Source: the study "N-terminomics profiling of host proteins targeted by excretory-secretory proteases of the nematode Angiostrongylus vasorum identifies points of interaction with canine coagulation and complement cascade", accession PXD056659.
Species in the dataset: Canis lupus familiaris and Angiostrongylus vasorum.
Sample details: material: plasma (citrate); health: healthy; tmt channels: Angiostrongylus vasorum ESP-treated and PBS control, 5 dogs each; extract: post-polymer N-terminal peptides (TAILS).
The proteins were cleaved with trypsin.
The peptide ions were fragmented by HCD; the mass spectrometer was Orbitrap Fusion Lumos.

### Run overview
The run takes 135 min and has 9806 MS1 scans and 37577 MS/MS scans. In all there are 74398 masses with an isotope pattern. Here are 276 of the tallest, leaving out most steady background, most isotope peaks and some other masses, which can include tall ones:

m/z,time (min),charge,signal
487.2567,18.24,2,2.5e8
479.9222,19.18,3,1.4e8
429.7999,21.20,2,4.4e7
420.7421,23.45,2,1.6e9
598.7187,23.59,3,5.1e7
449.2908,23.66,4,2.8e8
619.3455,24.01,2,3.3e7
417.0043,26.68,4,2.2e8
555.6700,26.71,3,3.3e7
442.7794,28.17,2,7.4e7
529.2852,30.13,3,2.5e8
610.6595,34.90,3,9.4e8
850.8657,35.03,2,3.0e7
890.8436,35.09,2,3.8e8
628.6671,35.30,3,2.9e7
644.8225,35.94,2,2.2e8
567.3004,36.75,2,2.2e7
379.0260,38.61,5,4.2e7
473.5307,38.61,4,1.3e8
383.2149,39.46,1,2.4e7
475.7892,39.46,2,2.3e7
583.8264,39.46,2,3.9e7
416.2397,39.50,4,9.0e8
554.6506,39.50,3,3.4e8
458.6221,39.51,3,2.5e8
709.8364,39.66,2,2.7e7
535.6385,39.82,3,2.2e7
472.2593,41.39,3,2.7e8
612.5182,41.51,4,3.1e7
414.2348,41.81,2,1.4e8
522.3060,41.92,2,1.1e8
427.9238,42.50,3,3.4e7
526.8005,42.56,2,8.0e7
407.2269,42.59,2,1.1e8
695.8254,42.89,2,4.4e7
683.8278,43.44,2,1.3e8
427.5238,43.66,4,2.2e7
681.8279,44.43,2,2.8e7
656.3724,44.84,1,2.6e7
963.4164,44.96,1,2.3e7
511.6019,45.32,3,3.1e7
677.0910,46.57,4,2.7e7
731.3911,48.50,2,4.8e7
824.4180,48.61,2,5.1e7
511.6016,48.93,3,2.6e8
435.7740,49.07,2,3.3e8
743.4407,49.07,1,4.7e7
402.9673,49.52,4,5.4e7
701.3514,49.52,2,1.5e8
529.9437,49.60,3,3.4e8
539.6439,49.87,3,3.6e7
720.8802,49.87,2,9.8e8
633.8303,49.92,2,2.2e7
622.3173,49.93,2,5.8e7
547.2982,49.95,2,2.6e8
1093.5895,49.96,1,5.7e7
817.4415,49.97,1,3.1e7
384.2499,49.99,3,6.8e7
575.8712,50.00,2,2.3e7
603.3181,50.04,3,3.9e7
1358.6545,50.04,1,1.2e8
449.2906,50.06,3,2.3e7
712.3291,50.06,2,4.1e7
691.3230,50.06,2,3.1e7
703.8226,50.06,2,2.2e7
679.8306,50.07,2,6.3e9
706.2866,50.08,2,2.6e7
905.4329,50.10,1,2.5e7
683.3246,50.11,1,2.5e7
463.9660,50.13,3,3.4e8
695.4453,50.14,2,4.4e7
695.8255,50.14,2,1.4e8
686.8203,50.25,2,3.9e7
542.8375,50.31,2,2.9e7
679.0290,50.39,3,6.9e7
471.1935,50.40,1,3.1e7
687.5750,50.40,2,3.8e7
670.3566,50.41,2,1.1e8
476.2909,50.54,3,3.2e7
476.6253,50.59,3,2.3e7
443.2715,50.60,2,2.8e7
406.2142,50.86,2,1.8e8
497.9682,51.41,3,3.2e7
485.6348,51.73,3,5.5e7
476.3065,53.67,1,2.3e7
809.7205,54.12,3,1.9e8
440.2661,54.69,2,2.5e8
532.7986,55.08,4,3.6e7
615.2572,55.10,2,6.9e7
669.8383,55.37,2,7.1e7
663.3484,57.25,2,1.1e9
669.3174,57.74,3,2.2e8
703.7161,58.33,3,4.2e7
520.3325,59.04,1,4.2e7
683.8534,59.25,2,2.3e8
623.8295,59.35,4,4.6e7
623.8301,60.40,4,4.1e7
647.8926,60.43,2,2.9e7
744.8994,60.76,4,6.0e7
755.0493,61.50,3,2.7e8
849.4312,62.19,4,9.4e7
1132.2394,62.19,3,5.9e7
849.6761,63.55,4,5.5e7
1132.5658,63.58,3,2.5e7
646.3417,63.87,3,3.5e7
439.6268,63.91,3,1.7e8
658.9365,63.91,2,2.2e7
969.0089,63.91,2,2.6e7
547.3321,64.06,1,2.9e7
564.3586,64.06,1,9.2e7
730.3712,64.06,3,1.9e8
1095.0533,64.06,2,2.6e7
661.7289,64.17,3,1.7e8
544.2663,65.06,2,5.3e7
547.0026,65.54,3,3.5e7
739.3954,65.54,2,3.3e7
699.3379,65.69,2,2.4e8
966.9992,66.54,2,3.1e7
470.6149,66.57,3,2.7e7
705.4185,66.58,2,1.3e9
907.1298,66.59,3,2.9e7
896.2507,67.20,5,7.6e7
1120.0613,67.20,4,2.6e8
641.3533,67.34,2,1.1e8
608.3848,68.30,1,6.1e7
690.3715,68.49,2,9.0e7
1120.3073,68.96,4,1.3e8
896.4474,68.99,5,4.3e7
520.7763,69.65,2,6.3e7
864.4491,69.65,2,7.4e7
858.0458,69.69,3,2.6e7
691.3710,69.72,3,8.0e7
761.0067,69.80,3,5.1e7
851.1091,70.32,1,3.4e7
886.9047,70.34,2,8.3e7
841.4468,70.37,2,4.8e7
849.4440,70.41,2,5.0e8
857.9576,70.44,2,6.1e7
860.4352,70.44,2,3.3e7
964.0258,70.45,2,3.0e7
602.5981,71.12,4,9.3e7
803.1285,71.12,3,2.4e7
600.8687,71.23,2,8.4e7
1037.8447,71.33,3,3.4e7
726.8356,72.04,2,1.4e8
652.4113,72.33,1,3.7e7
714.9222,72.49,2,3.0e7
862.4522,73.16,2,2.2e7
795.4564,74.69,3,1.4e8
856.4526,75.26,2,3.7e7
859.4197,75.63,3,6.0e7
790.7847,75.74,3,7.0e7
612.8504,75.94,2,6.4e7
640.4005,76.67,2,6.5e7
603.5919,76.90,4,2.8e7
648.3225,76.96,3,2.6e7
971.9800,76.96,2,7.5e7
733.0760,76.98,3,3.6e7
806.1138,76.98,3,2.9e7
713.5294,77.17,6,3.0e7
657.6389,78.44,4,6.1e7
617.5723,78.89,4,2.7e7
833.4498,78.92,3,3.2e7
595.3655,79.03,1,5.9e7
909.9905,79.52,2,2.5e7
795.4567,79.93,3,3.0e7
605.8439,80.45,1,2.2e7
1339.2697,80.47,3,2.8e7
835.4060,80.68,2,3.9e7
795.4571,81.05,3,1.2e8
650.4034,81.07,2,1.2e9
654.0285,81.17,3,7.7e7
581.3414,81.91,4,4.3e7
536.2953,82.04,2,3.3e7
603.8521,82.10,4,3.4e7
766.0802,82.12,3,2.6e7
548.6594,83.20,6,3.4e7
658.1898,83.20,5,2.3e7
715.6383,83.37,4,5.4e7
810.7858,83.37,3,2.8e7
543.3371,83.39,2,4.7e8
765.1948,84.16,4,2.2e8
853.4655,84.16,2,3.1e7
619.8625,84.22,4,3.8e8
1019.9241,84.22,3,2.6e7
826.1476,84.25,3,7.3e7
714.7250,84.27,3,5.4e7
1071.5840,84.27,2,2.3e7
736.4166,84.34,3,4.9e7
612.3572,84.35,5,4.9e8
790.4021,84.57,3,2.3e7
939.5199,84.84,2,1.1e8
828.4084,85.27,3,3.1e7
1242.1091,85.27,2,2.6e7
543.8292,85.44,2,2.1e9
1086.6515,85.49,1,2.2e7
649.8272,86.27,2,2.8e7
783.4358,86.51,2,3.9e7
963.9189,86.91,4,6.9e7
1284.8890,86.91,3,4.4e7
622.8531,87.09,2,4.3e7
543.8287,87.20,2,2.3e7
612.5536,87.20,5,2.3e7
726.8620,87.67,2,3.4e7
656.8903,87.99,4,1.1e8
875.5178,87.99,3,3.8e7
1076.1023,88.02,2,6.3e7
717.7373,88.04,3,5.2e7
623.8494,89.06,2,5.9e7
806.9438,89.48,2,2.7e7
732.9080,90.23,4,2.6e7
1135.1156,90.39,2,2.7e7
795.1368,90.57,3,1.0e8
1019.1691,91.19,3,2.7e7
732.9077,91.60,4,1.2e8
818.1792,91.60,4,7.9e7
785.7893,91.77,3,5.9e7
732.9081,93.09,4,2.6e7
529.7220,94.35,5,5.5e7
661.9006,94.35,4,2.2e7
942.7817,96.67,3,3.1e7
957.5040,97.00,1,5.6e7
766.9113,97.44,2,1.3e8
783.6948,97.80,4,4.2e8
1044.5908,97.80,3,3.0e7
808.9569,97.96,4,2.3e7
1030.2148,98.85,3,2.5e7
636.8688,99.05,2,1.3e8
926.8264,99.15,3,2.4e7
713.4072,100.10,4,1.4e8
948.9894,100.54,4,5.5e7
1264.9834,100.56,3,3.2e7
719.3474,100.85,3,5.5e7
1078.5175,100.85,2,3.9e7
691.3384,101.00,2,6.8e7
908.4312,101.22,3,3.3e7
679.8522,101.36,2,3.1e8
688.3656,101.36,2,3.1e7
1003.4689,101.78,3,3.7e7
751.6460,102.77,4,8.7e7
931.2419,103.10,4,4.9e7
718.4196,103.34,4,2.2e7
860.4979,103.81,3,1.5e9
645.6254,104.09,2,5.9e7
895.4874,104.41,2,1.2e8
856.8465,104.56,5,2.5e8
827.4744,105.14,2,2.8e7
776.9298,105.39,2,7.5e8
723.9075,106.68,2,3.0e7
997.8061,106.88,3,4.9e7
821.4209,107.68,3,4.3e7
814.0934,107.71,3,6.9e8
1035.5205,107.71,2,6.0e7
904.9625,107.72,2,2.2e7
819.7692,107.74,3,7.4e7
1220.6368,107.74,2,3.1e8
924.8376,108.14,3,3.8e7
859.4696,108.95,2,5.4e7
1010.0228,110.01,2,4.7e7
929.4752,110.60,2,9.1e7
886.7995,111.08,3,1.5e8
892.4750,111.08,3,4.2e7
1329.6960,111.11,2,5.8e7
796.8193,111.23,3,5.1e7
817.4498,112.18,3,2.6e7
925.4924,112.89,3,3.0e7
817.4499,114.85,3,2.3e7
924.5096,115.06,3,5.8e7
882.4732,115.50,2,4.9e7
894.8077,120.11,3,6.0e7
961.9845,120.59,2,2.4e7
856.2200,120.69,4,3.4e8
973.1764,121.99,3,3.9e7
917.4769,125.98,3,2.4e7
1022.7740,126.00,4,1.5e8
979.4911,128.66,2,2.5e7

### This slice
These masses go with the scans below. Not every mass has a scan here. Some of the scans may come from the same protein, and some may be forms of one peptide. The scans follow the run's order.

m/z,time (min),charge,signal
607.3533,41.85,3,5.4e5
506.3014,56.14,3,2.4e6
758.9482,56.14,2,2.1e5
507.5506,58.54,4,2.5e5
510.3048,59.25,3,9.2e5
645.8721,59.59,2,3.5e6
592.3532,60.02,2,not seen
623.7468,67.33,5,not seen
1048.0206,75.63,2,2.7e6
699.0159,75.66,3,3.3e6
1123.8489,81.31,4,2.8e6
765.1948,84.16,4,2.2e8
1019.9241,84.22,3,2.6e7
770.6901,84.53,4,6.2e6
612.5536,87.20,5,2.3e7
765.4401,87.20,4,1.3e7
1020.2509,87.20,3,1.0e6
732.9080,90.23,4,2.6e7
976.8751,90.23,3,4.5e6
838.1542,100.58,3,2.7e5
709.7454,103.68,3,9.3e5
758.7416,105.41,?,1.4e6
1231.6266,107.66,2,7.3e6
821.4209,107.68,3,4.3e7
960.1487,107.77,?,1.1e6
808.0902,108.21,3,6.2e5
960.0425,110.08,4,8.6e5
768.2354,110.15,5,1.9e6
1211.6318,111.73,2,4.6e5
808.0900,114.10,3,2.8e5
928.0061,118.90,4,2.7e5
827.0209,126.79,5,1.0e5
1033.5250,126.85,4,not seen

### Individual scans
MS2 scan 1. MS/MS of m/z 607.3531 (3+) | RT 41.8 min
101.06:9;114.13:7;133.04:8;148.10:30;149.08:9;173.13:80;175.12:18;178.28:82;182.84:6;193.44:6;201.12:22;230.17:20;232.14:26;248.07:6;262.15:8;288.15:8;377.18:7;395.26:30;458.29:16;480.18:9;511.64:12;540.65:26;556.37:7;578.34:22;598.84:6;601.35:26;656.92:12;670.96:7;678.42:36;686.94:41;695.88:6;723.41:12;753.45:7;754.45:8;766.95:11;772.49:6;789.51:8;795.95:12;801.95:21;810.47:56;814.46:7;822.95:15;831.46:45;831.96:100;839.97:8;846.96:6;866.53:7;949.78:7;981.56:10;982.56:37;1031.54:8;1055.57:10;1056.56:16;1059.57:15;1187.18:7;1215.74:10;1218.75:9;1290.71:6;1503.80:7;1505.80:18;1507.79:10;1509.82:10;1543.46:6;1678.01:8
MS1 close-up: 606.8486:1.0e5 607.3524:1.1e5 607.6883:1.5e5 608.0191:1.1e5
Candidate peptides:
  SLSC(cam)PK(tmt)EGK(tmt)LSR - 99%
Source protein: C4a anaphylatoxin (LOC481722, A0A8P0PB17, Canis lupus)
Annotated peaks: 175.12: y1+, 262.15: y2+, 789.51: y5+, 395.26: y5++, 686.94: y8++, 766.95: y9++, 511.64: y9+++, 810.47: y10++, 540.65: y10+++, 578.34: y11+++, 201.12: b2+, 288.15: b3+, 1031.54: b7+, 723.41: b9++, 772.49: y5-NH3+, 678.42: y8-NH3++, 801.95: y10-NH3++, 814.46: b11-H2O++, 173.13: a2+, 601.35: precursor-H2O+++, 133.04: Imm-C(cam), 230.17: whole tag

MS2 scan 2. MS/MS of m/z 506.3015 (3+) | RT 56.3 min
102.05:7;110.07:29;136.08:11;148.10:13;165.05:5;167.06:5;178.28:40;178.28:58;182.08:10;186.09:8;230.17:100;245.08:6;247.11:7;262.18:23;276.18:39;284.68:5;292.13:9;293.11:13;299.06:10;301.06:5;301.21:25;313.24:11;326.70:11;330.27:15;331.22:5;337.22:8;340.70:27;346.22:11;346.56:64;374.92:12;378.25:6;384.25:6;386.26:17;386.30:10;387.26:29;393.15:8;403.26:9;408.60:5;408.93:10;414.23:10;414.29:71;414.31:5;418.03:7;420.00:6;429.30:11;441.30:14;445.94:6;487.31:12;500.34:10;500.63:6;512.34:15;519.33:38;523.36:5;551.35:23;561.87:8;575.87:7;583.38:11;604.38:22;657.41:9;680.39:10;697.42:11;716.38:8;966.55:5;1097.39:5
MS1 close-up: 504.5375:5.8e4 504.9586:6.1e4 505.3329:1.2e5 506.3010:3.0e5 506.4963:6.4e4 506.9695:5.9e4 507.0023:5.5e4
Candidate peptides:
  (tmt)-AIHEK(tmt)LGQY - 99%
Source protein: C4a anaphylatoxin (LOC481722, A0A8P0PB17, Canis lupus)
Annotated peaks: 182.08: y1+, 966.55: y6+, 301.21: b1+, 414.29: b2+, 551.35: b3+, 276.18: b3++, 680.39: b4+, 340.70: b4++, 519.33: b5++, 575.87: b6++, 604.38: b7++, 292.13: y2-H2O+, 293.11: y2-NH3+, 386.30: a2+, 523.36: a3+, 500.63: precursor-NH3+++, 657.41: int. EK(tmt)LG, 102.05: Imm-E, 110.07: Imm-H, 136.08: Imm-Y, 230.17: whole tag

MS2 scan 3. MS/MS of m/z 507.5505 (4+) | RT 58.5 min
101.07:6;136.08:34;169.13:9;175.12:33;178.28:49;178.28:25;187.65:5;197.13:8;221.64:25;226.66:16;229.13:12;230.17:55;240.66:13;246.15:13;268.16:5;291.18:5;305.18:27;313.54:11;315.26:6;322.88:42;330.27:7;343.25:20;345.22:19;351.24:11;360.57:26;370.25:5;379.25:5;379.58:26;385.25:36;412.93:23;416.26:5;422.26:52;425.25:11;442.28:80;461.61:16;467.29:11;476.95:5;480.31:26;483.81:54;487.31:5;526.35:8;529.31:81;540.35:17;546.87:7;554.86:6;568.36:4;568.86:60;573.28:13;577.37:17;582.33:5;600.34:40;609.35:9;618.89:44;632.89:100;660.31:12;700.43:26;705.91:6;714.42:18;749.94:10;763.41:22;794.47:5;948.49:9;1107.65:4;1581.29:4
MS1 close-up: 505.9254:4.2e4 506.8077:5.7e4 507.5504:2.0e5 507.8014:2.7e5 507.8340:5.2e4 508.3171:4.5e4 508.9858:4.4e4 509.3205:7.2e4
Candidate peptides:
  (tmt)-IHEK(tmt)LGQYASPVAR - 99%
Source protein: C4a anaphylatoxin (LOC481722, A0A8P0PB17, Canis lupus)
Annotated peaks: 175.12: y1+, 246.15: y2+, 345.22: y3+, 442.28: y4+, 221.64: y4++, 529.31: y5+, 600.34: y6+, 763.41: y7+, 948.49: y9+, 343.25: b1+, 480.31: b2+, 240.66: b2++, 609.35: b3+, 305.18: b3++, 483.81: b4++, 322.88: b4+++, 540.35: b5++, 360.57: b5+++, 568.86: b6++, 379.58: b6+++, 632.89: b7++, 422.26: b7+++, 714.42: b8++, 749.94: b9++, 229.13: y2-NH3+, 425.25: y4-NH3+, 582.33: y6-H2O+, 705.91: b8-NH3++, 315.26: a1+, 169.13: int. PV-CO, 197.13: int. PV, 268.16: int. PVA, 487.31: int. EK(tmt), 101.07: Imm-Q, 136.08: Imm-Y, 230.17: whole tag

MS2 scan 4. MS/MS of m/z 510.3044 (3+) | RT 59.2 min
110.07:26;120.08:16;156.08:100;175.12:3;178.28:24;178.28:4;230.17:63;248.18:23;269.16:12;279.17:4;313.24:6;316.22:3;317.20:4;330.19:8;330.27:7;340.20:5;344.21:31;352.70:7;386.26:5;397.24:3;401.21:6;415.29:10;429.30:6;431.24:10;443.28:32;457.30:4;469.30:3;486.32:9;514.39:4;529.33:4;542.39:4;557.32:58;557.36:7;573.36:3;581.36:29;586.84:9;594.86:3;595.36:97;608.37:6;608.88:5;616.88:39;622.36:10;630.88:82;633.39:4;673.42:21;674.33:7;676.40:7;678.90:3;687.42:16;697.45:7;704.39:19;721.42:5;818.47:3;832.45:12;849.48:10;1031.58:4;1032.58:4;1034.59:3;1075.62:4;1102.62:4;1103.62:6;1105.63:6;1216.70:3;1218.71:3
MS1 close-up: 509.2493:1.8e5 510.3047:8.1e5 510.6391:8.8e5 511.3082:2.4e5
Candidate peptides:
  (tmt)-NVNFQK(tmt)AIH - 99%
Source protein: C4a anaphylatoxin (LOC481722, A0A8P0PB17, Canis lupus)
Annotated peaks: 156.08: y1+, 269.16: y2+, 340.20: y3+, 697.45: y4+, 344.21: b1+, 443.28: b2+, 557.32: b3+, 704.39: b4+, 832.45: b5+, 595.36: b6++, 630.88: b7++, 687.42: b8++, 586.84: b6-NH3++, 622.36: b7-NH3++, 678.90: b8-NH3++, 316.22: a1+, 415.29: a2+, 529.33: a3+, 676.40: a4+, 429.30: int. K(tmt)A, 486.32: int. QK(tmt), 542.39: int. K(tmt)AI, 557.36: int. QK(tmt)A, 633.39: int. FQK(tmt), 110.07: Imm-H, 120.08: Imm-F, 230.17: whole tag

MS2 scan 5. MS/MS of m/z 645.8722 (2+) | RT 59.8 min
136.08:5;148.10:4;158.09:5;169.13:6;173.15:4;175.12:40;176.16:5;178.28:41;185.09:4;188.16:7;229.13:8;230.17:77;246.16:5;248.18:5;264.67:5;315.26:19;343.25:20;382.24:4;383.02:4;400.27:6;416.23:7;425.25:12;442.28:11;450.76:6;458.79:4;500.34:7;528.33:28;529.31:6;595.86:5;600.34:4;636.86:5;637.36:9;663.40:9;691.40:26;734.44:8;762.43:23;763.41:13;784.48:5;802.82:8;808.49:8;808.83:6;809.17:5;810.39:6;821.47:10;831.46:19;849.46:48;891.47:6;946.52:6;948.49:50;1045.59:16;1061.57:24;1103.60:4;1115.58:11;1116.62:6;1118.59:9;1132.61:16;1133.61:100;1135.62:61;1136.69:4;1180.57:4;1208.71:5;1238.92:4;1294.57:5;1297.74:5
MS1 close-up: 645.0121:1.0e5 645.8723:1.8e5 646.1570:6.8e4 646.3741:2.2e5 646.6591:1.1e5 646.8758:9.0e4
Against scan 3, the neutral mass is about 736.44 Da lighter. Recurring here: that scan's b1+, y1+, y2+, y4+, y5+, y6+, y7+ and y9+.
Candidate peptides:
  (tmt)-LGQYASPVAR - 99%
Source protein: C4a anaphylatoxin (LOC481722, A0A8P0PB17, Canis lupus)
Annotated peaks: 175.12: y1+, 246.16: y2+, 442.28: y4+, 529.31: y5+, 600.34: y6+, 763.41: y7+, 891.47: y8+, 948.49: y9+, 343.25: b1+, 400.27: b2+, 528.33: b3+, 691.40: b4+, 762.43: b5+, 849.46: b6+, 946.52: b7+, 1045.59: b8+, 1116.62: b9+, 158.09: y1-NH3+, 229.13: y2-NH3+, 425.25: y4-NH3+, 831.46: b6-H2O+, 315.26: a1+, 500.34: a3+, 663.40: a4+, 734.44: a5+, 821.47: a6+, 636.86: precursor-H2O++, 637.36: precursor-NH3++, 185.09: int. SP, 136.08: Imm-Y, 230.17: whole tag

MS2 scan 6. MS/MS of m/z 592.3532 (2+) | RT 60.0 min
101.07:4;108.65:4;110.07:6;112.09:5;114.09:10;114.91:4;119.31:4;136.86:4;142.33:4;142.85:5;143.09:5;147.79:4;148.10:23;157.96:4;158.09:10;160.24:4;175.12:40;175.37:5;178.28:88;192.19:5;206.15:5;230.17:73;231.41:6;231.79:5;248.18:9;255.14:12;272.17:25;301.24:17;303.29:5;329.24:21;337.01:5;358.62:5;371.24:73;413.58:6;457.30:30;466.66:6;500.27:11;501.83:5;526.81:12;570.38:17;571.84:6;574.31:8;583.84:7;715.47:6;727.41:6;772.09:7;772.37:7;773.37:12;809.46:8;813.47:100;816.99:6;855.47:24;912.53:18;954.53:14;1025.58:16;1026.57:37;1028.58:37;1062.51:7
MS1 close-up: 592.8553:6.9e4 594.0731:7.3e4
Candidate peptides:
  (tmt)-VQLQDVPR - 99%
Source protein: C4a anaphylatoxin (LOC481722, A0A8P0PB17, Canis lupus)
Annotated peaks: 175.12: y1+, 272.17: y2+, 371.24: y3+, 727.41: y6+, 855.47: y7+, 329.24: b1+, 457.30: b2+, 570.38: b3+, 813.47: b5+, 912.53: b6+, 158.09: y1-NH3+, 255.14: y2-NH3+, 301.24: a1+, 583.84: precursor-NH3++, 101.07: Imm-Q, 112.09: Imm-R-NH3, 230.17: whole tag

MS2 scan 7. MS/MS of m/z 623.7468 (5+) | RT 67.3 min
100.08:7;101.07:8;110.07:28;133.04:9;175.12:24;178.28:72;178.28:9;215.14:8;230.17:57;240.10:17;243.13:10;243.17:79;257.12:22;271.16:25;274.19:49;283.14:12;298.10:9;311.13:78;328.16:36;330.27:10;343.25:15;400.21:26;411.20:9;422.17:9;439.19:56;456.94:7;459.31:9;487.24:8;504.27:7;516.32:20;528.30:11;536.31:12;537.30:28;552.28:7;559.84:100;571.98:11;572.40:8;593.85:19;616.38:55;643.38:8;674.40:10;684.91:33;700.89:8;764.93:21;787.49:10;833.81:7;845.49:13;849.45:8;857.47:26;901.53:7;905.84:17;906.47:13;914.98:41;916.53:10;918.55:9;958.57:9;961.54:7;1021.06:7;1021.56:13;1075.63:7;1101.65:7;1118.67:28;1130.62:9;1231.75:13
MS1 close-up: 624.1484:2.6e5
Candidate peptides:
  (tmt)-GLESQTK(succ)LVDGQC(cam)HISLSK(tmt)AEVR via the M+1 peak - 85%
Source protein: C4a anaphylatoxin (LOC481722, A0A8P0PB17, Canis lupus)
Annotated peaks: 175.12: y1+, 274.19: y2+, 918.55: y6+, 516.32: y7++, 1118.67: y8+, 559.84: y8++, 1231.75: y9+, 616.38: y9++, 684.91: y10++, 456.94: y10+++, 764.93: y11++, 857.47: y13++, 571.98: y13+++, 914.98: y14++, 1021.06: y16++, 901.53: y6-NH3+, 1101.65: y8-NH3+, 906.47: y14-NH3++, 101.07: Imm-Q, 110.07: Imm-H, 133.04: Imm-C(cam), 230.17: whole tag, 1021.56: y16++ isotope

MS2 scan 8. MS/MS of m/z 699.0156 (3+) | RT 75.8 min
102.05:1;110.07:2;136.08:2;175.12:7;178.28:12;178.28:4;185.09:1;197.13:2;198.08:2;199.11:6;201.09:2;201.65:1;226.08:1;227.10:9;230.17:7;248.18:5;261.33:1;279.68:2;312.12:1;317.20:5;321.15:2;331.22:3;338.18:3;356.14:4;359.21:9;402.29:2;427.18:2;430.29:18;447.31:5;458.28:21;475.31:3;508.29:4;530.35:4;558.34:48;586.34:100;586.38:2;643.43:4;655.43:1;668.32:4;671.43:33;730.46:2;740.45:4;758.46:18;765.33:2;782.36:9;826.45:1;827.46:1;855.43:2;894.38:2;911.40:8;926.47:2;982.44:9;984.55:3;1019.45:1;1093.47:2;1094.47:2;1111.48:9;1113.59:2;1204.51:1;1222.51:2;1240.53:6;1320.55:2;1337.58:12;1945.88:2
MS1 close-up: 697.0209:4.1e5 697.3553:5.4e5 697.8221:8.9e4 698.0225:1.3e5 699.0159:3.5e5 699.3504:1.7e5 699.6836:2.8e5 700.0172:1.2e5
Candidate peptides:
  (tmt)-SLQISPEEAENC(cam)GLYR - 99%
Source protein: C4a anaphylatoxin (LOC481722, A0A8P0PB17, Canis lupus)
Annotated peaks: 175.12: y1+, 338.18: y2+, 508.29: y4+, 668.32: y5+, 782.36: y6+, 911.40: y7+, 982.44: y8+, 1111.48: y9+, 1240.53: y10+, 1337.58: y11+, 317.20: b1+, 430.29: b2+, 558.34: b3+, 671.43: b4+, 758.46: b5+, 984.55: b7+, 1113.59: b8+, 321.15: y2-NH3+, 765.33: y6-NH3+, 894.38: y7-NH3+, 1093.47: y9-H2O+, 1222.51: y10-H2O+, 1320.55: y11-NH3+, 740.45: b5-H2O+, 402.29: a2+, 530.35: a3+, 643.43: a4+, 730.46: a5+, 185.09: int. SP, 199.11: int. PE-CO, 201.09: int. EA, 227.10: int. PE, 356.14: int. PEE, 427.18: int. PEEA, 102.05: Imm-E, 136.08: Imm-Y, 230.17: whole tag, 1094.47: y9-H2O+ isotope

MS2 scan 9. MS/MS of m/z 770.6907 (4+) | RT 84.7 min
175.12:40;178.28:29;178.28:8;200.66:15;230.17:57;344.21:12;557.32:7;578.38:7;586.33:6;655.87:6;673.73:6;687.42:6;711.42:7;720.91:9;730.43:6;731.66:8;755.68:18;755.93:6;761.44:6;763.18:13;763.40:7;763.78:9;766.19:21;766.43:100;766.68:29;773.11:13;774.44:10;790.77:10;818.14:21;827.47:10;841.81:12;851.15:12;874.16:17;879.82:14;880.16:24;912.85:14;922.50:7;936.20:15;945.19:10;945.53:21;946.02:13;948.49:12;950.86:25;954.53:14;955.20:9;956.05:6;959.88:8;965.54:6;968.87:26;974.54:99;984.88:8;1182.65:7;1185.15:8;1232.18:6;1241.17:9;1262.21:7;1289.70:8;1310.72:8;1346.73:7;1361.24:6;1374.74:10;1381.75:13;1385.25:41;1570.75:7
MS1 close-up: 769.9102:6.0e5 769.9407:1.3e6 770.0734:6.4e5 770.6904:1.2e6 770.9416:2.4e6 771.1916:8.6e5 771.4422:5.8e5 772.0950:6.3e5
Against scan 3, the neutral mass is about 1052.56 Da heavier. Recurring here: scan 3's y1+, y7+ and y9+. Shifted by that mass, divided by the ion's charge: that scan's b4+++ to 673.73 (b11+++ here), b5+++ to 711.42 (b12+++ here), b6+++ to 730.43 (b13+++ here), b7+++ to 773.11 (b14+++ here).
Candidate peptides:
  (tmt)-NVNFQK(tmt)AIHEK(tmt)LGQYASPVAR with a sodium ion in place of a proton (+21.982 Da) (unlocalised) - 90%
Source protein: C4a anaphylatoxin (LOC481722, A0A8P0PB17, Canis lupus)
Annotated peaks: 175.12: y1+, 763.40: y7+, 948.49: y9+, 946.02: y15++, 1262.21: y18++, 841.81: y18+++, 879.82: y19+++, 912.85: y20+++, 344.21: b1+, 557.32: b3+, 687.42: b8++, 673.73: b11+++, 711.42: b12+++, 730.43: b13+++, 773.11: b14+++, 827.47: b15+++, 851.15: b16+++, 880.16: b17+++, 945.53: b19+++, 1232.18: b15-NH3++, 766.19: precursor-H2O++++, 766.43: precursor-NH3++++, 230.17: whole tag, 766.68: precursor-NH3++++ isotope

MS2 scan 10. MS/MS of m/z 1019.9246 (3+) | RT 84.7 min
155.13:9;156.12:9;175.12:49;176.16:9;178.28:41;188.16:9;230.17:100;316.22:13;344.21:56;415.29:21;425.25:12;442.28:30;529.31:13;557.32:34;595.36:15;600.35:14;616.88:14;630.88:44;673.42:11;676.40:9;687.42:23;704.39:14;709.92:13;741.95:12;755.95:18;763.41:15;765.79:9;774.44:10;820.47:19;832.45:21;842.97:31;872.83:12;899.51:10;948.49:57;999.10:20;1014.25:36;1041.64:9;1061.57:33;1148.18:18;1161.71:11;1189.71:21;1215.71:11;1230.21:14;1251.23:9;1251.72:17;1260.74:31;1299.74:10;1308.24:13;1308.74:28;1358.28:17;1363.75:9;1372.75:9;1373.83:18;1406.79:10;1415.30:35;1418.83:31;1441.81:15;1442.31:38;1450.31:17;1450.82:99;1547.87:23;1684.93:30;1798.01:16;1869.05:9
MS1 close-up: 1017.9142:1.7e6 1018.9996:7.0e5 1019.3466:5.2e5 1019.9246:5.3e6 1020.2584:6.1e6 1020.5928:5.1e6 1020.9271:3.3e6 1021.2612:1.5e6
Compared with scan 9, the neutral mass is about 21.98 Da lighter. Shared peaks include that scan's b1+, b3+, b8++, y1+, y7+ and y9+. Moved by the same mass, divided by the ion's charge: that scan's y18++ to 1251.23.
Candidate peptides:
  (tmt)-NVNFQK(tmt)AIHEK(tmt)LGQYASPVAR - 99%
Source protein: C4a anaphylatoxin (LOC481722, A0A8P0PB17, Canis lupus)
Annotated peaks: 175.12: y1+, 442.28: y4+, 529.31: y5+, 600.35: y6+, 763.41: y7+, 948.49: y9+, 1061.57: y10+, 1418.83: y11+, 709.92: y11++, 1547.87: y12+, 774.44: y12++, 1684.93: y13+, 842.97: y13++, 1798.01: y14+, 899.51: y14++, 1869.05: y15+, 1251.23: y18++, 1308.24: y19++, 344.21: b1+, 557.32: b3+, 704.39: b4+, 832.45: b5+, 1189.71: b6+, 595.36: b6++, 1260.74: b7+, 630.88: b7++, 1373.83: b8+, 687.42: b8++, 755.95: b9++, 820.47: b10++, 999.10: b11++, 1148.18: b14++, 1308.74: b17++, 425.25: y4-NH3+, 1299.74: b17-H2O++, 316.22: a1+, 415.29: a2+, 676.40: a4+, 1161.71: a6+, 1014.25: precursor-NH3+++, 230.17: whole tag, 1251.72: y18++ isotope

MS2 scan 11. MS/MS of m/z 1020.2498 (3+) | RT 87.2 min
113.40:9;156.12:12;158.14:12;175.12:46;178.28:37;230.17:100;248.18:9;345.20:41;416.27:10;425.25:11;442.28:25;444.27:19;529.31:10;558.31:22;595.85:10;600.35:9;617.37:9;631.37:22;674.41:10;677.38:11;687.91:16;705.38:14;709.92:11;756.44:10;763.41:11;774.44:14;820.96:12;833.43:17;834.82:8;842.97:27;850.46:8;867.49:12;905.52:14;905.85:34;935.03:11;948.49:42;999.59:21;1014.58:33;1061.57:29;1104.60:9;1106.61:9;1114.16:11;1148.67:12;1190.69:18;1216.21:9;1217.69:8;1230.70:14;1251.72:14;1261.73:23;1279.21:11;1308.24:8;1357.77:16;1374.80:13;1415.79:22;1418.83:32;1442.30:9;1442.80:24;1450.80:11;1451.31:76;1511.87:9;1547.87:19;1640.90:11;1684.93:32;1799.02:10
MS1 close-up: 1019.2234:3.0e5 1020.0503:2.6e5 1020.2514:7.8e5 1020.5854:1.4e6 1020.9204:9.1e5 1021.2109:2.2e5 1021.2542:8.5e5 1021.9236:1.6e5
Against scan 10, the neutral mass is about 0.98 Da heavier. The peaks in common include scan 10's y10+, y11+, y11++, y12+, y12++, y13+, y13++ and y19++. Shifted by that mass: that scan's b1+ to 345.20, b3+ to 558.31, b4+ to 705.38, b5+ to 833.43, b6+ to 1190.69.
Candidate peptides:
  (tmt)-N(deam)VNFQK(tmt)AIHEK(tmt)LGQYASPVAR - 99%
Source protein: C4a anaphylatoxin (LOC481722, A0A8P0PB17, Canis lupus)
Annotated peaks: 175.12: y1+, 442.28: y4+, 529.31: y5+, 600.35: y6+, 763.41: y7+, 948.49: y9+, 1061.57: y10+, 1418.83: y11+, 709.92: y11++, 1547.87: y12+, 774.44: y12++, 1684.93: y13+, 842.97: y13++, 935.03: y15++, 1308.24: y19++, 905.52: y20+++, 345.20: b1+, 444.27: b2+, 558.31: b3+, 705.38: b4+, 833.43: b5+, 1190.69: b6+, 595.85: b6++, 1261.73: b7+, 631.37: b7++, 1374.80: b8+, 687.91: b8++, 1511.87: b9+, 756.44: b9++, 1640.90: b10+, 820.96: b10++, 999.59: b11++, 1148.67: b14++, 1357.77: b18++, 425.25: y4-NH3+, 416.27: a2+, 677.38: a4+, 1014.58: precursor-NH3+++, 230.17: whole tag, 905.85: y20+++ isotope

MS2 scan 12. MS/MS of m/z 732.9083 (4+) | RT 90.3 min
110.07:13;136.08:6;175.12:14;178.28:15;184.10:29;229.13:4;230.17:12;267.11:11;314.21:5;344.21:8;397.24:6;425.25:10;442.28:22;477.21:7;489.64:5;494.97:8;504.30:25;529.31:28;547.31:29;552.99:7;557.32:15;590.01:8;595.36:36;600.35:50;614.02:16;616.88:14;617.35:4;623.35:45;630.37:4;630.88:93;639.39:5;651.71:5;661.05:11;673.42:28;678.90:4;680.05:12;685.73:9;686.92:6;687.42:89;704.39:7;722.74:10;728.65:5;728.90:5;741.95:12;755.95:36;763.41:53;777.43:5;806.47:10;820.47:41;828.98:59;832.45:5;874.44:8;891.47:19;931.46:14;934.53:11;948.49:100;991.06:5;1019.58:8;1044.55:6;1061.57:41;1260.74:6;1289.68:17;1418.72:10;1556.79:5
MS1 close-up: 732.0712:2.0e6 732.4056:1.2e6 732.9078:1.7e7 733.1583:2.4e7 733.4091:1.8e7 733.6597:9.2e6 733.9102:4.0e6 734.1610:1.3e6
Compared with scan 10, this peptide measures about 129.15 Da lighter. The peaks in common include scan 10's b10++, y1+, y4+, y5+, y6+, y7+, y9+ and y10+. Shifted by that mass, divided by the ion's charge: that scan's b11++ to 934.53, y11+ to 1289.68, y12+ to 1418.72.
Candidate peptides:
  (tmt)-NVNFQK(tmt)AIHEK(succ)LGQYASPVAR - 90%
Source protein: C4a anaphylatoxin (LOC481722, A0A8P0PB17, Canis lupus)
Annotated peaks: 175.12: y1+, 442.28: y4+, 529.31: y5+, 600.35: y6+, 763.41: y7+, 891.47: y8+, 948.49: y9+, 1061.57: y10+, 1289.68: y11+, 1418.72: y12+, 344.21: b1+, 557.32: b3+, 704.39: b4+, 832.45: b5+, 595.36: b6++, 1260.74: b7+, 630.88: b7++, 687.42: b8++, 755.95: b9++, 504.30: b9+++, 820.47: b10++, 547.31: b10+++, 934.53: b11++, 623.35: b11+++, 991.06: b12++, 661.05: b12+++, 1019.58: b13++, 680.05: b13+++, 722.74: b14+++, 229.13: y2-NH3+, 425.25: y4-NH3+, 874.44: y8-NH3+, 931.46: y9-NH3+, 1044.55: y10-NH3+, 678.90: b8-NH3++, 728.65: precursor-NH3++++, 267.11: int. HE, 110.07: Imm-H, 136.08: Imm-Y, 230.17: whole tag, 728.90: precursor-NH3++++ isotope

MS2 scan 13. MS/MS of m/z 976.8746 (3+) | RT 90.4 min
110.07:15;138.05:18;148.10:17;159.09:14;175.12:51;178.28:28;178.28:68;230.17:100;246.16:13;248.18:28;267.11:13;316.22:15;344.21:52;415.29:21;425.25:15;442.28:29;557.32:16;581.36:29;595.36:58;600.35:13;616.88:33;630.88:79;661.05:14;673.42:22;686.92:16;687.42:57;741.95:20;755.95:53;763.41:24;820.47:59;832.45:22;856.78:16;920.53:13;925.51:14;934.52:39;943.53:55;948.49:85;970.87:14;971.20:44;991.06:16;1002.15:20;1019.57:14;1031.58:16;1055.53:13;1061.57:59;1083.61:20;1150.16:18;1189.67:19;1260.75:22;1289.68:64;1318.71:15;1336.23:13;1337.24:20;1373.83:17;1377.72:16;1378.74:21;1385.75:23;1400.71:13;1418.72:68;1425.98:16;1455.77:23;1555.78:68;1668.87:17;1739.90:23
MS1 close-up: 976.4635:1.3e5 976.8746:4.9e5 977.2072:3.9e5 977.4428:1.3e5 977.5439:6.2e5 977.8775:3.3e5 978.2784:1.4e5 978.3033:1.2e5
The same neutral mass as scan 12, in a different charge state and at about the same time. Shared peaks include that scan's y1+, y4+, y6+, y7+, y9+, y10+, y11+ and y12+.
Candidate peptides:
  (tmt)-NVNFQK(tmt)AIHEK(succ)LGQYASPVAR - 90%
Source protein: C4a anaphylatoxin (LOC481722, A0A8P0PB17, Canis lupus)
Annotated peaks: 175.12: y1+, 246.16: y2+, 442.28: y4+, 600.35: y6+, 763.41: y7+, 948.49: y9+, 1061.57: y10+, 1289.68: y11+, 1418.72: y12+, 1555.78: y13+, 1668.87: y14+, 1739.90: y15+, 344.21: b1+, 557.32: b3+, 832.45: b5+, 595.36: b6++, 1260.75: b7+, 630.88: b7++, 1373.83: b8+, 687.42: b8++, 755.95: b9++, 820.47: b10++, 934.52: b11++, 991.06: b12++, 1019.57: b13++, 1083.61: b14++, 425.25: y4-NH3+, 1400.71: y12-H2O+, 316.22: a1+, 415.29: a2+, 970.87: precursor-H2O+++, 971.20: precursor-NH3+++, 267.11: int. HE, 110.07: Imm-H, 230.17: whole tag

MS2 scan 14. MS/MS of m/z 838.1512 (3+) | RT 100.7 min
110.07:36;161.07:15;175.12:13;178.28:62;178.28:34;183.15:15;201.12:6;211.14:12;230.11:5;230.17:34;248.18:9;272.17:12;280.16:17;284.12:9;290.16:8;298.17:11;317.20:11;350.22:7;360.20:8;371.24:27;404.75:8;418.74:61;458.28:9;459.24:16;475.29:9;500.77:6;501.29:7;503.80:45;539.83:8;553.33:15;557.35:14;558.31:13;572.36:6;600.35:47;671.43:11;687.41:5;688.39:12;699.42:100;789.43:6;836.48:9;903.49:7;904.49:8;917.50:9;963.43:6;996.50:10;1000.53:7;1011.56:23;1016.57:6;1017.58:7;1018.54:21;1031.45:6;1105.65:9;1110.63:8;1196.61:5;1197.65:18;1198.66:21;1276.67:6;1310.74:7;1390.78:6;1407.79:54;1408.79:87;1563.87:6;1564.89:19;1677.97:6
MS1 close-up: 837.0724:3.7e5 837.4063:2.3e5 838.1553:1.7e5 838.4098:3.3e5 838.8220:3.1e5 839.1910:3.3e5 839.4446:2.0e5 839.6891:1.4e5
Compared with scan 6, the neutral mass is about 1328.74 Da heavier. The peaks in common include that scan's y1+, y2+ and y3+.
Candidate peptides:
  (tmt)-SPSVVHLGVPLSVGVQLQDVPR - 99%
Source protein: C4a anaphylatoxin (LOC481722, A0A8P0PB17, Canis lupus)
Annotated peaks: 175.12: y1+, 272.17: y2+, 371.24: y3+, 1011.56: y9+, 1110.63: y10+, 1197.65: y11+, 1310.74: y12+, 1407.79: y13+, 1563.87: y15+, 317.20: b1+, 501.29: b3+, 600.35: b4+, 699.42: b5+, 836.48: b6+, 418.74: b6++, 475.29: b7++, 503.80: b8++, 1105.65: b9+, 553.33: b9++, 572.36: a4+, 671.43: a5+, 183.15: int. PL-CO, 201.12: int. LS, 211.14: int. PL, 280.16: int. PLS-H2O, 298.17: int. PLS, 350.22: int. VHL, 110.07: Imm-H, 230.17: whole tag, 1198.66: y11+ isotope, 1408.79: y13+ isotope

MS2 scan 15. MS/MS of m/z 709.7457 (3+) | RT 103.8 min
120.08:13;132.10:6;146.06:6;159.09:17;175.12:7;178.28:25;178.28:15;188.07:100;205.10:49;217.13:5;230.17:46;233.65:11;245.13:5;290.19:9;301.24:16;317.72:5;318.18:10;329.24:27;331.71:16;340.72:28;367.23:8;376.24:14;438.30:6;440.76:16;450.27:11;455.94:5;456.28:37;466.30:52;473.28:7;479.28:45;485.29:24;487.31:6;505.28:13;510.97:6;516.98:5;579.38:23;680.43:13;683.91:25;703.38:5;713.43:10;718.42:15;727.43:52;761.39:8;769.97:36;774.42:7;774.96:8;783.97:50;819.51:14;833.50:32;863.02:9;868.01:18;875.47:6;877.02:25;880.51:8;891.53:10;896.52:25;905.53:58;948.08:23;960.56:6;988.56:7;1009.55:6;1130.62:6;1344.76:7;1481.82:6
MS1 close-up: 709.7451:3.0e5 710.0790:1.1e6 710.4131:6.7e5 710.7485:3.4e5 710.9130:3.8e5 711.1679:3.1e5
Candidate peptides:
  (tmt)-VHLTAEEK(tmt)SLVSGLW - 99%
Source protein: Hemoglobin subunit beta (HBB, P60524, Canis lupus) (or a close relative)
Annotated peaks: 205.10: y1+, 318.18: y2+, 329.24: b1+, 466.30: b2+, 233.65: b2++, 579.38: b3+, 290.19: b3++, 680.43: b4+, 340.72: b4++, 376.24: b5++, 880.51: b6+, 440.76: b6++, 1009.55: b7+, 505.28: b7++, 683.91: b8++, 727.43: b9++, 783.97: b10++, 833.50: b11++, 877.02: b12++, 905.53: b13++, 331.71: b4-H2O++, 367.23: b5-H2O++, 718.42: b9-H2O++, 774.96: b10-H2O++, 868.01: b12-H2O++, 896.52: b13-H2O++, 301.24: a1+, 438.30: a2+, 487.31: int. EK(tmt), 703.38: int. EEK(tmt)S, 159.09: Imm-W, 230.17: whole tag

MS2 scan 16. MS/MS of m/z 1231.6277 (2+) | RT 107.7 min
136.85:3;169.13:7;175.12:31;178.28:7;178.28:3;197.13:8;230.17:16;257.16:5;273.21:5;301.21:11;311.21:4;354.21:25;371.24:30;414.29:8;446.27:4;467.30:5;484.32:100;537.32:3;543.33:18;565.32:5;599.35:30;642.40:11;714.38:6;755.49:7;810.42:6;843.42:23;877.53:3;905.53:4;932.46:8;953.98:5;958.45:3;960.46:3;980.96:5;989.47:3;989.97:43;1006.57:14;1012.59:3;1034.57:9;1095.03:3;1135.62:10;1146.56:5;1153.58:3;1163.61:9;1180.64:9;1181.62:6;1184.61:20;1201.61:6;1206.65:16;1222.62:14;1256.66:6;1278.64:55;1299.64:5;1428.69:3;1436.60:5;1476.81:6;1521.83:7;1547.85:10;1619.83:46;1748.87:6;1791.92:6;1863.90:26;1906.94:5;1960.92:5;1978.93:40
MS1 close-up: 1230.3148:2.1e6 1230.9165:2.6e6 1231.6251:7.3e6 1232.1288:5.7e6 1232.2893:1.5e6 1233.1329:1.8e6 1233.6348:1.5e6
Candidate peptides:
  (tmt)-ALEVLQEEDLIDEDDIPVR and a sodium ion in place of a proton (+21.982 Da), position not fixed by the fragments - 90%
Source protein: C4a anaphylatoxin (LOC481722, A0A8P0PB17, Canis lupus)
Annotated peaks: 175.12: y1+, 371.24: y3+, 484.32: y4+, 599.35: y5+, 714.38: y6+, 843.42: y7+, 958.45: y8+, 1184.61: y10+, 1299.64: y11+, 1428.69: y12+, 960.46: y16++, 301.21: b1+, 414.29: b2+, 543.33: b3+, 642.40: b4+, 755.49: b5+, 1034.57: b7+, 1163.61: b8+, 1278.64: b9+, 1619.83: b12+, 1748.87: b13+, 1863.90: b14+, 1978.93: b15+, 257.16: y2-NH3+, 354.21: y3-NH3+, 467.30: y4-NH3+, 1960.92: b15-H2O+, 273.21: a1+, 1006.57: a7+, 1135.62: a8+, 1222.62: precursor-H2O++, 169.13: int. PV-CO, 197.13: int. PV, 230.17: whole tag

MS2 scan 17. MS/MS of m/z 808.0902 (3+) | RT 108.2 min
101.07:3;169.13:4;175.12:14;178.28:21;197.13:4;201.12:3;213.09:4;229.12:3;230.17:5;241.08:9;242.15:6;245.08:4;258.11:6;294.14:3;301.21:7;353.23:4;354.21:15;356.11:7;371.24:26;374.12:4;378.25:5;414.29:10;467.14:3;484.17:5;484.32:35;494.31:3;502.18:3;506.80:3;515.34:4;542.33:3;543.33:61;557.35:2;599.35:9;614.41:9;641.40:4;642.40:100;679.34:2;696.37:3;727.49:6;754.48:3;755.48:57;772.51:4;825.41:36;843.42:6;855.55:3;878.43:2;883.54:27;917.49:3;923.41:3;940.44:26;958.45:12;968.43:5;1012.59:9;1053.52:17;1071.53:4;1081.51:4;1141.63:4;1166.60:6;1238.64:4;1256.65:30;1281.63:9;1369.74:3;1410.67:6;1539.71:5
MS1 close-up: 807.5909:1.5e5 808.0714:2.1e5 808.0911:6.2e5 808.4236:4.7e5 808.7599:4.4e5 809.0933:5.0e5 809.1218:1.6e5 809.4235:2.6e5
Candidate peptides: unassigned

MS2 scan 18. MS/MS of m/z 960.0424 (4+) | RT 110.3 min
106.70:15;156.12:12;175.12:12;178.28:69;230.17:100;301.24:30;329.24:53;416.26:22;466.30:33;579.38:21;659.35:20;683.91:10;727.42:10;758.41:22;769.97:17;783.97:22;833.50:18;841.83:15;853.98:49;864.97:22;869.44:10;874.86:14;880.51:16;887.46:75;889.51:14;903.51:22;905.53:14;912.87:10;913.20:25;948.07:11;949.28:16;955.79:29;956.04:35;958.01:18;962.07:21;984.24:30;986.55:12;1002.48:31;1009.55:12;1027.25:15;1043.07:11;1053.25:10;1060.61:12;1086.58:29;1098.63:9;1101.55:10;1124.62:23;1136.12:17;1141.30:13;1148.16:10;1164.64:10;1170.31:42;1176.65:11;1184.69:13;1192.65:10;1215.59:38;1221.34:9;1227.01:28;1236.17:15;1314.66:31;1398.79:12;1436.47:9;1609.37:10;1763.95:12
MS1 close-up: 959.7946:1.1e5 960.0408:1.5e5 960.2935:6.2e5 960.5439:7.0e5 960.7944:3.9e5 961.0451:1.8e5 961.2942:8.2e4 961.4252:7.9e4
Compared with scan 15, the neutral mass is about 1709.93 Da heavier. Recurring here: that scan's b3+, b6+, b7+, b8++, b9++, b10++, b11++ and b13++.
Candidate peptides:
  (tmt)-VHLTAEEK(tmt)SLVSGLWGK(tmt)VNVDEVGGEALGR - 99%
Source protein: Hemoglobin subunit beta (HBB, P60524, Canis lupus) (or a close relative)
Annotated peaks: 175.12: y1+, 416.26: y4+, 659.35: y7+, 758.41: y8+, 887.46: y9+, 1002.48: y10+, 1101.55: y11+, 1215.59: y12+, 1314.66: y13+, 864.97: y15++, 958.01: y16++, 1043.07: y18++, 1086.58: y19++, 1136.12: y20++, 1192.65: y21++, 1236.17: y22++, 986.55: y24+++, 1053.25: y26+++, 1124.62: y28+++, 1170.31: y29+++, 329.24: b1+, 466.30: b2+, 579.38: b3+, 880.51: b6+, 1009.55: b7+, 683.91: b8++, 727.42: b9++, 783.97: b10++, 833.50: b11++, 905.53: b13++, 962.07: b14++, 841.83: b17+++, 874.86: b18+++, 912.87: b19+++, 984.24: b21+++, 1027.25: b22+++, 1141.30: b26+++, 869.44: y9-H2O+, 301.24: a1+, 955.79: precursor-NH3++++, 230.17: whole tag, 913.20: b19+++ isotope, 956.04: precursor-NH3++++ isotope

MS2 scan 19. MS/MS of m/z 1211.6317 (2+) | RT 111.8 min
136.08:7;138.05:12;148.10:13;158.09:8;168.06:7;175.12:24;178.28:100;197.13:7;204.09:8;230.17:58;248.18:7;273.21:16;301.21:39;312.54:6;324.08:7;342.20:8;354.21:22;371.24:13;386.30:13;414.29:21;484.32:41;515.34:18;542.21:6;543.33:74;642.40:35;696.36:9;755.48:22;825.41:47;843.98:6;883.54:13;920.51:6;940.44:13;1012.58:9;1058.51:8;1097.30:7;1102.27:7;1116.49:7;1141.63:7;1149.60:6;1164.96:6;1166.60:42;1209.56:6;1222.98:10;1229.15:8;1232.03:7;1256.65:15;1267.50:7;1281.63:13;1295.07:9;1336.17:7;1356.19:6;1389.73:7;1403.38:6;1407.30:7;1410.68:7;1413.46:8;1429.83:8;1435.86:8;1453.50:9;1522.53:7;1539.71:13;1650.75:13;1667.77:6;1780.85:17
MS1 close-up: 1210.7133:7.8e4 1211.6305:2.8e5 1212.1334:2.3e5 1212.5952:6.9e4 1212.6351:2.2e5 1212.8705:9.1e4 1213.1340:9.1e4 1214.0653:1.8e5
Candidate peptides:
  (tmt)-ALEVLQEEDLIDED(-h2o)DIPVR - 45%
  (tmt)-ALEVLQEEDLIDEDD(-h2o)IPVR - 45%
The peaks do not settle the modification site.
Source protein: C4a anaphylatoxin (LOC481722, A0A8P0PB17, Canis lupus)
Annotated peaks (first sequence): 175.12: y1+, 371.24: y3+, 484.32: y4+, 696.36: y6+, 825.41: y7+, 940.44: y8+, 1166.60: y10+, 1281.63: y11+, 1410.68: y12+, 1539.71: y13+, 1667.77: y14+, 1780.85: y15+, 301.21: b1+, 414.29: b2+, 543.33: b3+, 642.40: b4+, 755.48: b5+, 883.54: b6+, 1012.58: b7+, 1141.63: b8+, 1256.65: b9+, 158.09: y1-NH3+, 354.21: y3-NH3+, 1650.75: y14-NH3+, 273.21: a1+, 386.30: a2+, 515.34: a3+, 197.13: int. PV, 342.20: int. LEV, 230.17: whole tag

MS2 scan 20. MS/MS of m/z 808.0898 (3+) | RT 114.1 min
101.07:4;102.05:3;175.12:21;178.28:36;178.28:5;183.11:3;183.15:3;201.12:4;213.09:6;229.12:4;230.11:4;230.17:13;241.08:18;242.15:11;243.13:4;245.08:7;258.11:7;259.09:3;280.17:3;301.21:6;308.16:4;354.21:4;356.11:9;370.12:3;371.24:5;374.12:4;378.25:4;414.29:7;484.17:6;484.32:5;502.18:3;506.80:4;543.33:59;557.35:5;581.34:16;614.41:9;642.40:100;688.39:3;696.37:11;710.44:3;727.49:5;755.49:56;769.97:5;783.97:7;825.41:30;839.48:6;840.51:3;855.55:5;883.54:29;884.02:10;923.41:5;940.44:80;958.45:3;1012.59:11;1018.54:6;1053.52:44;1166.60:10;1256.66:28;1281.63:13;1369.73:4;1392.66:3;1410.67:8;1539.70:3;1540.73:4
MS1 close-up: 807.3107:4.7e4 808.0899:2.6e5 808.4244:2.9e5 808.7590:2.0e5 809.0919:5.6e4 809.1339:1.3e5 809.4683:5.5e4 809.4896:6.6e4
Against scan 16, the neutral mass is about 39.99 Da lighter. Recurring here: scan 16's b1+, b2+, b3+, b4+, b5+, y1+, y3+ and y4+.
Candidate peptides:
  (tmt)-ALEVLQEEDLIDEDD(-h2o)IPVR - 90%
Source protein: C4a anaphylatoxin (LOC481722, A0A8P0PB17, Canis lupus)
Annotated peaks: 175.12: y1+, 371.24: y3+, 484.32: y4+, 581.34: y5+, 696.37: y6+, 825.41: y7+, 940.44: y8+, 1053.52: y9+, 1166.60: y10+, 1281.63: y11+, 1410.67: y12+, 1539.70: y13+, 301.21: b1+, 414.29: b2+, 543.33: b3+, 642.40: b4+, 755.49: b5+, 883.54: b6+, 1012.59: b7+, 1256.66: b9+, 1369.73: b10+, 354.21: y3-NH3+, 923.41: y8-NH3+, 1392.66: y12-H2O+, 614.41: a4+, 727.49: a5+, 855.55: a6+, 201.12: int. EV-CO, 229.12: int. EV, 230.11: int. QE-CO, 241.08: int. EE-H2O, 242.15: int. LQ, 243.13: int. LE, 245.08: int. ED, 258.11: int. QE, 259.09: int. EE, 308.16: int. D(-h2o)IP, 356.11: int. EED-H2O, 374.12: int. EED, 502.18: int. QEED, 101.07: Imm-Q, 102.05: Imm-E, 230.17: whole tag

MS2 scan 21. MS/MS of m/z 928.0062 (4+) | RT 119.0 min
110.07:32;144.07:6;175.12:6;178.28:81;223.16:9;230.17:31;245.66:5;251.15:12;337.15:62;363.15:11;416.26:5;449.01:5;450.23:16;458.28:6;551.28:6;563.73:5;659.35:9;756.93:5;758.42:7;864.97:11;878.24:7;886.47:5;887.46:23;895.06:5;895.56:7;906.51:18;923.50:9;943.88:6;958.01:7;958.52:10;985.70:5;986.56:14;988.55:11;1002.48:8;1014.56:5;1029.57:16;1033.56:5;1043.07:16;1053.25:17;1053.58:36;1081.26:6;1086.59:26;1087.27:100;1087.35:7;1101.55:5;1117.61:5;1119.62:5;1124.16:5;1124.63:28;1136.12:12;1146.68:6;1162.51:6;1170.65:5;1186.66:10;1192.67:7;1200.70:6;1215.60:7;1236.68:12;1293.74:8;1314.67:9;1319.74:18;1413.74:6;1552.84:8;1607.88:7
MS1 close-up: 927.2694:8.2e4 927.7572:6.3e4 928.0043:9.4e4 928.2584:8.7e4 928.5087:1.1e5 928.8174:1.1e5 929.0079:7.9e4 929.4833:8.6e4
Candidate peptides:
  (tmt)-VHLTAEEK(succ)SLVSGLWGK(tmt)VNVDEVGGEALGR via the M+1 peak - 90%
Source protein: Hemoglobin subunit beta (HBB, P60524, Canis lupus) (or a close relative)
Annotated peaks: 175.12: y1+, 416.26: y4+, 659.35: y7+, 758.42: y8+, 887.46: y9+, 1002.48: y10+, 1101.55: y11+, 551.28: y11++, 1215.60: y12+, 1314.67: y13+, 864.97: y15++, 958.01: y16++, 1014.56: y17++, 1043.07: y18++, 1086.59: y19++, 1136.12: y20++, 1192.67: y21++, 923.50: precursor-NH3++++, 110.07: Imm-H, 230.17: whole tag, 958.52: y16++ isotope

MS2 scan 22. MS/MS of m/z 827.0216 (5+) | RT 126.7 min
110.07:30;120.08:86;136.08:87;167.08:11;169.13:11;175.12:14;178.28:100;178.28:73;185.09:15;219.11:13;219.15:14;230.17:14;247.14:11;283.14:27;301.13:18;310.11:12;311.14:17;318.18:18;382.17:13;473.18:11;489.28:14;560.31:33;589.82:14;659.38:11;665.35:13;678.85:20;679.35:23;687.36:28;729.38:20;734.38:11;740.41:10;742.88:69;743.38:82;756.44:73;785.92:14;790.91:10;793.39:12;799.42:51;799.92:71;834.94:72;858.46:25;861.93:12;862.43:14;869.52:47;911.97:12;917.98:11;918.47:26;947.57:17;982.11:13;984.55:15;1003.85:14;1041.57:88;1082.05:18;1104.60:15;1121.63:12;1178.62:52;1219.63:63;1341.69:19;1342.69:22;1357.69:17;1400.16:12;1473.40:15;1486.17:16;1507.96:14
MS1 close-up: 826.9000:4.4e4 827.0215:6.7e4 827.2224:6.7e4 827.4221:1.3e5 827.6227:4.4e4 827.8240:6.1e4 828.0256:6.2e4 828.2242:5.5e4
Candidate peptides:
  RDLTSVSVFVDHQLAPSFYFVAFYYHGDIPVANSLR - 99%
Source protein: C4a anaphylatoxin (LOC481722, A0A8P0PB17, Canis lupus)
Annotated peaks: 175.12: y1+, 489.28: y4+, 560.31: y5+, 659.38: y6+, 756.44: y7+, 869.52: y8+, 984.55: y9+, 1041.57: y10+, 1178.62: y11+, 589.82: y11++, 1341.69: y12+, 861.93: y15++, 858.46: b8+, 1104.60: b10+, 1219.63: b11+, 678.85: b12++, 742.88: b13++, 799.42: b14++, 834.94: b15++, 1082.05: b19++, 790.91: b14-NH3++, 917.98: b17-H2O++, 918.47: b17-NH3++, 167.08: int. PS-H2O, 185.09: int. PS, 219.11: int. AF, 219.15: int. VF-CO, 247.14: int. VF, 283.14: int. FY-CO, 301.13: int. YH, 310.11: int. HGD, 311.14: int. FY, 318.18: int. FVA, 382.17: int. AFY, 473.18: int. YHGD, 110.07: Imm-H, 120.08: Imm-F, 136.08: Imm-Y, 679.35: b12++ isotope, 743.38: b13++ isotope, 799.92: b14++ isotope, 862.43: y15++ isotope, 1342.69: y12+ isotope

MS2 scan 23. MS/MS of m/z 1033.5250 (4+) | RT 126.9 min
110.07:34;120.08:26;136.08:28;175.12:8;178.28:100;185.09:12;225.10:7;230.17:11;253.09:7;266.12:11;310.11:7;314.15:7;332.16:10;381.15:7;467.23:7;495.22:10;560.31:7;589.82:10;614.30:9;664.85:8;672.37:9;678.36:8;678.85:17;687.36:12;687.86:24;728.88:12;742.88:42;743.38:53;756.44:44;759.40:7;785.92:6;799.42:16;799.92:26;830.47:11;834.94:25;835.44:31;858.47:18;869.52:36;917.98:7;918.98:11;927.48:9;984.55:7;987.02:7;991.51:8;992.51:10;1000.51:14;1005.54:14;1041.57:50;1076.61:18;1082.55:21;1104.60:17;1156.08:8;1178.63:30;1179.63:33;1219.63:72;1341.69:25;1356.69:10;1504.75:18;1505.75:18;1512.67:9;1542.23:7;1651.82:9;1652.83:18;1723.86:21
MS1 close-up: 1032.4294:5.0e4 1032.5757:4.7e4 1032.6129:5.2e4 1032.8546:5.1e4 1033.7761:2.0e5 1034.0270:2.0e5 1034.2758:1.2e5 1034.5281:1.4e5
Same neutral mass as scan 22, in a different charge state and at about the same time. Recurring here: that scan's y5+, y7+, y8+, y9+, y10+, y11+, y11++ and y12+.
Candidate peptides:
  RDLTSVSVFVDHQLAPSFYFVAFYYHGDIPVANSLR - 99%
Source protein: C4a anaphylatoxin (LOC481722, A0A8P0PB17, Canis lupus)
Annotated peaks: 175.12: y1+, 560.31: y5+, 756.44: y7+, 869.52: y8+, 984.55: y9+, 1041.57: y10+, 1178.63: y11+, 589.82: y11++, 1341.69: y12+, 1504.75: y13+, 1651.82: y14+, 672.37: b6+, 759.40: b7+, 858.47: b8+, 1005.54: b9+, 1104.60: b10+, 1219.63: b11+, 1356.69: b12+, 678.85: b12++, 742.88: b13++, 799.42: b14++, 834.94: b15++, 1000.51: b18++, 917.98: b17-H2O++, 991.51: b18-H2O++, 830.47: a8+, 1076.61: a10+, 185.09: int. PS, 225.10: int. DH-CO, 253.09: int. DH, 266.12: int. HQ, 310.11: int. HGD, 314.15: int. PSF-H2O, 332.16: int. PSF, 381.15: int. DHQ, 495.22: int. PSFY, 110.07: Imm-H, 120.08: Imm-F, 136.08: Imm-Y, 743.38: b13++ isotope, 799.92: b14++ isotope, 835.44: b15++ isotope, 1179.63: y11+ isotope, 1505.75: y13+ isotope

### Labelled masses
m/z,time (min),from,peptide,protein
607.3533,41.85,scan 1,SLSC(cam)PK(tmt)EGK(tmt)LSR,C4a anaphylatoxin (A0A8P0PB17)
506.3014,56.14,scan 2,(tmt)-AIHEK(tmt)LGQY,C4a anaphylatoxin (A0A8P0PB17)
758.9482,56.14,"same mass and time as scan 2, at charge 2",(tmt)-AIHEK(tmt)LGQY,C4a anaphylatoxin (A0A8P0PB17)
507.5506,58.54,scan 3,(tmt)-IHEK(tmt)LGQYASPVAR,C4a anaphylatoxin (A0A8P0PB17)
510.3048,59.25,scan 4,(tmt)-NVNFQK(tmt)AIH,C4a anaphylatoxin (A0A8P0PB17)
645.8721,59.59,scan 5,(tmt)-LGQYASPVAR,C4a anaphylatoxin (A0A8P0PB17)
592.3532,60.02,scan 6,(tmt)-VQLQDVPR,C4a anaphylatoxin (A0A8P0PB17)
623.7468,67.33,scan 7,(tmt)-GLESQTK(succ)LVDGQC(cam)HISLSK(tmt)AEVR via the M+1 peak,C4a anaphylatoxin (A0A8P0PB17)
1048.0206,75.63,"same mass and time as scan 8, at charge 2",(tmt)-SLQISPEEAENC(cam)GLYR,C4a anaphylatoxin (A0A8P0PB17)
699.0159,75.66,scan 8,(tmt)-SLQISPEEAENC(cam)GLYR,C4a anaphylatoxin (A0A8P0PB17)
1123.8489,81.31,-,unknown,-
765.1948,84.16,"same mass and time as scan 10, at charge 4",(tmt)-NVNFQK(tmt)AIHEK(tmt)LGQYASPVAR,C4a anaphylatoxin (A0A8P0PB17)
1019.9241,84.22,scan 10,(tmt)-NVNFQK(tmt)AIHEK(tmt)LGQYASPVAR,C4a anaphylatoxin (A0A8P0PB17)
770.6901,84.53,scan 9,(tmt)-NVNFQK(tmt)AIHEK(tmt)LGQYASPVAR with a sodium ion in place of a proton (+21.982 Da) (unlocalised),C4a anaphylatoxin (A0A8P0PB17)
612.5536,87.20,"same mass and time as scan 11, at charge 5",(tmt)-N(deam)VNFQK(tmt)AIHEK(tmt)LGQYASPVAR,C4a anaphylatoxin (A0A8P0PB17)
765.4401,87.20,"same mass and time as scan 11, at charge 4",(tmt)-N(deam)VNFQK(tmt)AIHEK(tmt)LGQYASPVAR,C4a anaphylatoxin (A0A8P0PB17)
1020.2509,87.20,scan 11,(tmt)-N(deam)VNFQK(tmt)AIHEK(tmt)LGQYASPVAR,C4a anaphylatoxin (A0A8P0PB17)
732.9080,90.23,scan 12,(tmt)-NVNFQK(tmt)AIHEK(succ)LGQYASPVAR,C4a anaphylatoxin (A0A8P0PB17)
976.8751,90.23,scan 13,(tmt)-NVNFQK(tmt)AIHEK(succ)LGQYASPVAR,C4a anaphylatoxin (A0A8P0PB17)
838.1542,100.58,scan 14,(tmt)-SPSVVHLGVPLSVGVQLQDVPR,C4a anaphylatoxin (A0A8P0PB17)
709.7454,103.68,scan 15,(tmt)-VHLTAEEK(tmt)SLVSGLW,HBB (or a close relative)
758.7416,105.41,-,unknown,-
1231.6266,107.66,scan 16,(tmt)-ALEVLQEEDLIDEDDIPVR with a sodium ion in place of a proton (+21.982 Da) (unlocalised),C4a anaphylatoxin (A0A8P0PB17)
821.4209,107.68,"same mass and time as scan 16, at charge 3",(tmt)-ALEVLQEEDLIDEDDIPVR + a sodium ion in place of a proton (+21.982 Da) (site open),C4a anaphylatoxin (A0A8P0PB17)
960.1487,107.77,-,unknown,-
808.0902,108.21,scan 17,unknown,-
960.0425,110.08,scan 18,(tmt)-VHLTAEEK(tmt)SLVSGLWGK(tmt)VNVDEVGGEALGR,HBB (or a close relative)
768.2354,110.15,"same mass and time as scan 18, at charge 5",(tmt)-VHLTAEEK(tmt)SLVSGLWGK(tmt)VNVDEVGGEALGR,HBB (or a close relative)
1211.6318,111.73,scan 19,(tmt)-ALEVLQEEDLIDED(-h2o)DIPVR (site uncertain),C4a anaphylatoxin (A0A8P0PB17)
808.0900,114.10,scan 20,(tmt)-ALEVLQEEDLIDEDD(-h2o)IPVR,C4a anaphylatoxin (A0A8P0PB17)
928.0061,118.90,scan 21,(tmt)-VHLTAEEK(succ)SLVSGLWGK(tmt)VNVDEVGGEALGR via the M+1 peak,HBB (or a close relative)
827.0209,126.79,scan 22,RDLTSVSVFVDHQLAPSFYFVAFYYHGDIPVANSLR,C4a anaphylatoxin (A0A8P0PB17)
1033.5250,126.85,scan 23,RDLTSVSVFVDHQLAPSFYFVAFYYHGDIPVANSLR,C4a anaphylatoxin (A0A8P0PB17)

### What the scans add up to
- Scans 1, 2, 3, 4, 5, 6, 7, 8, 9, 10, 11, 12, 13, 14, 16, 19, 20, 22 and 23: 12 peptides of C4a anaphylatoxin (LOC481722, A0A8P0PB17, Canis lupus). These scans cover residues 180-201, 239-254, 450-472, 677-712, 819-830, 834-854 and 911-929 of its 1898 residues.
- Scans 15, 18 and 21: 2 peptides of Hemoglobin subunit beta (HBB, P60524, Canis lupus). These scans cover residues 1-30 of its 146 residues.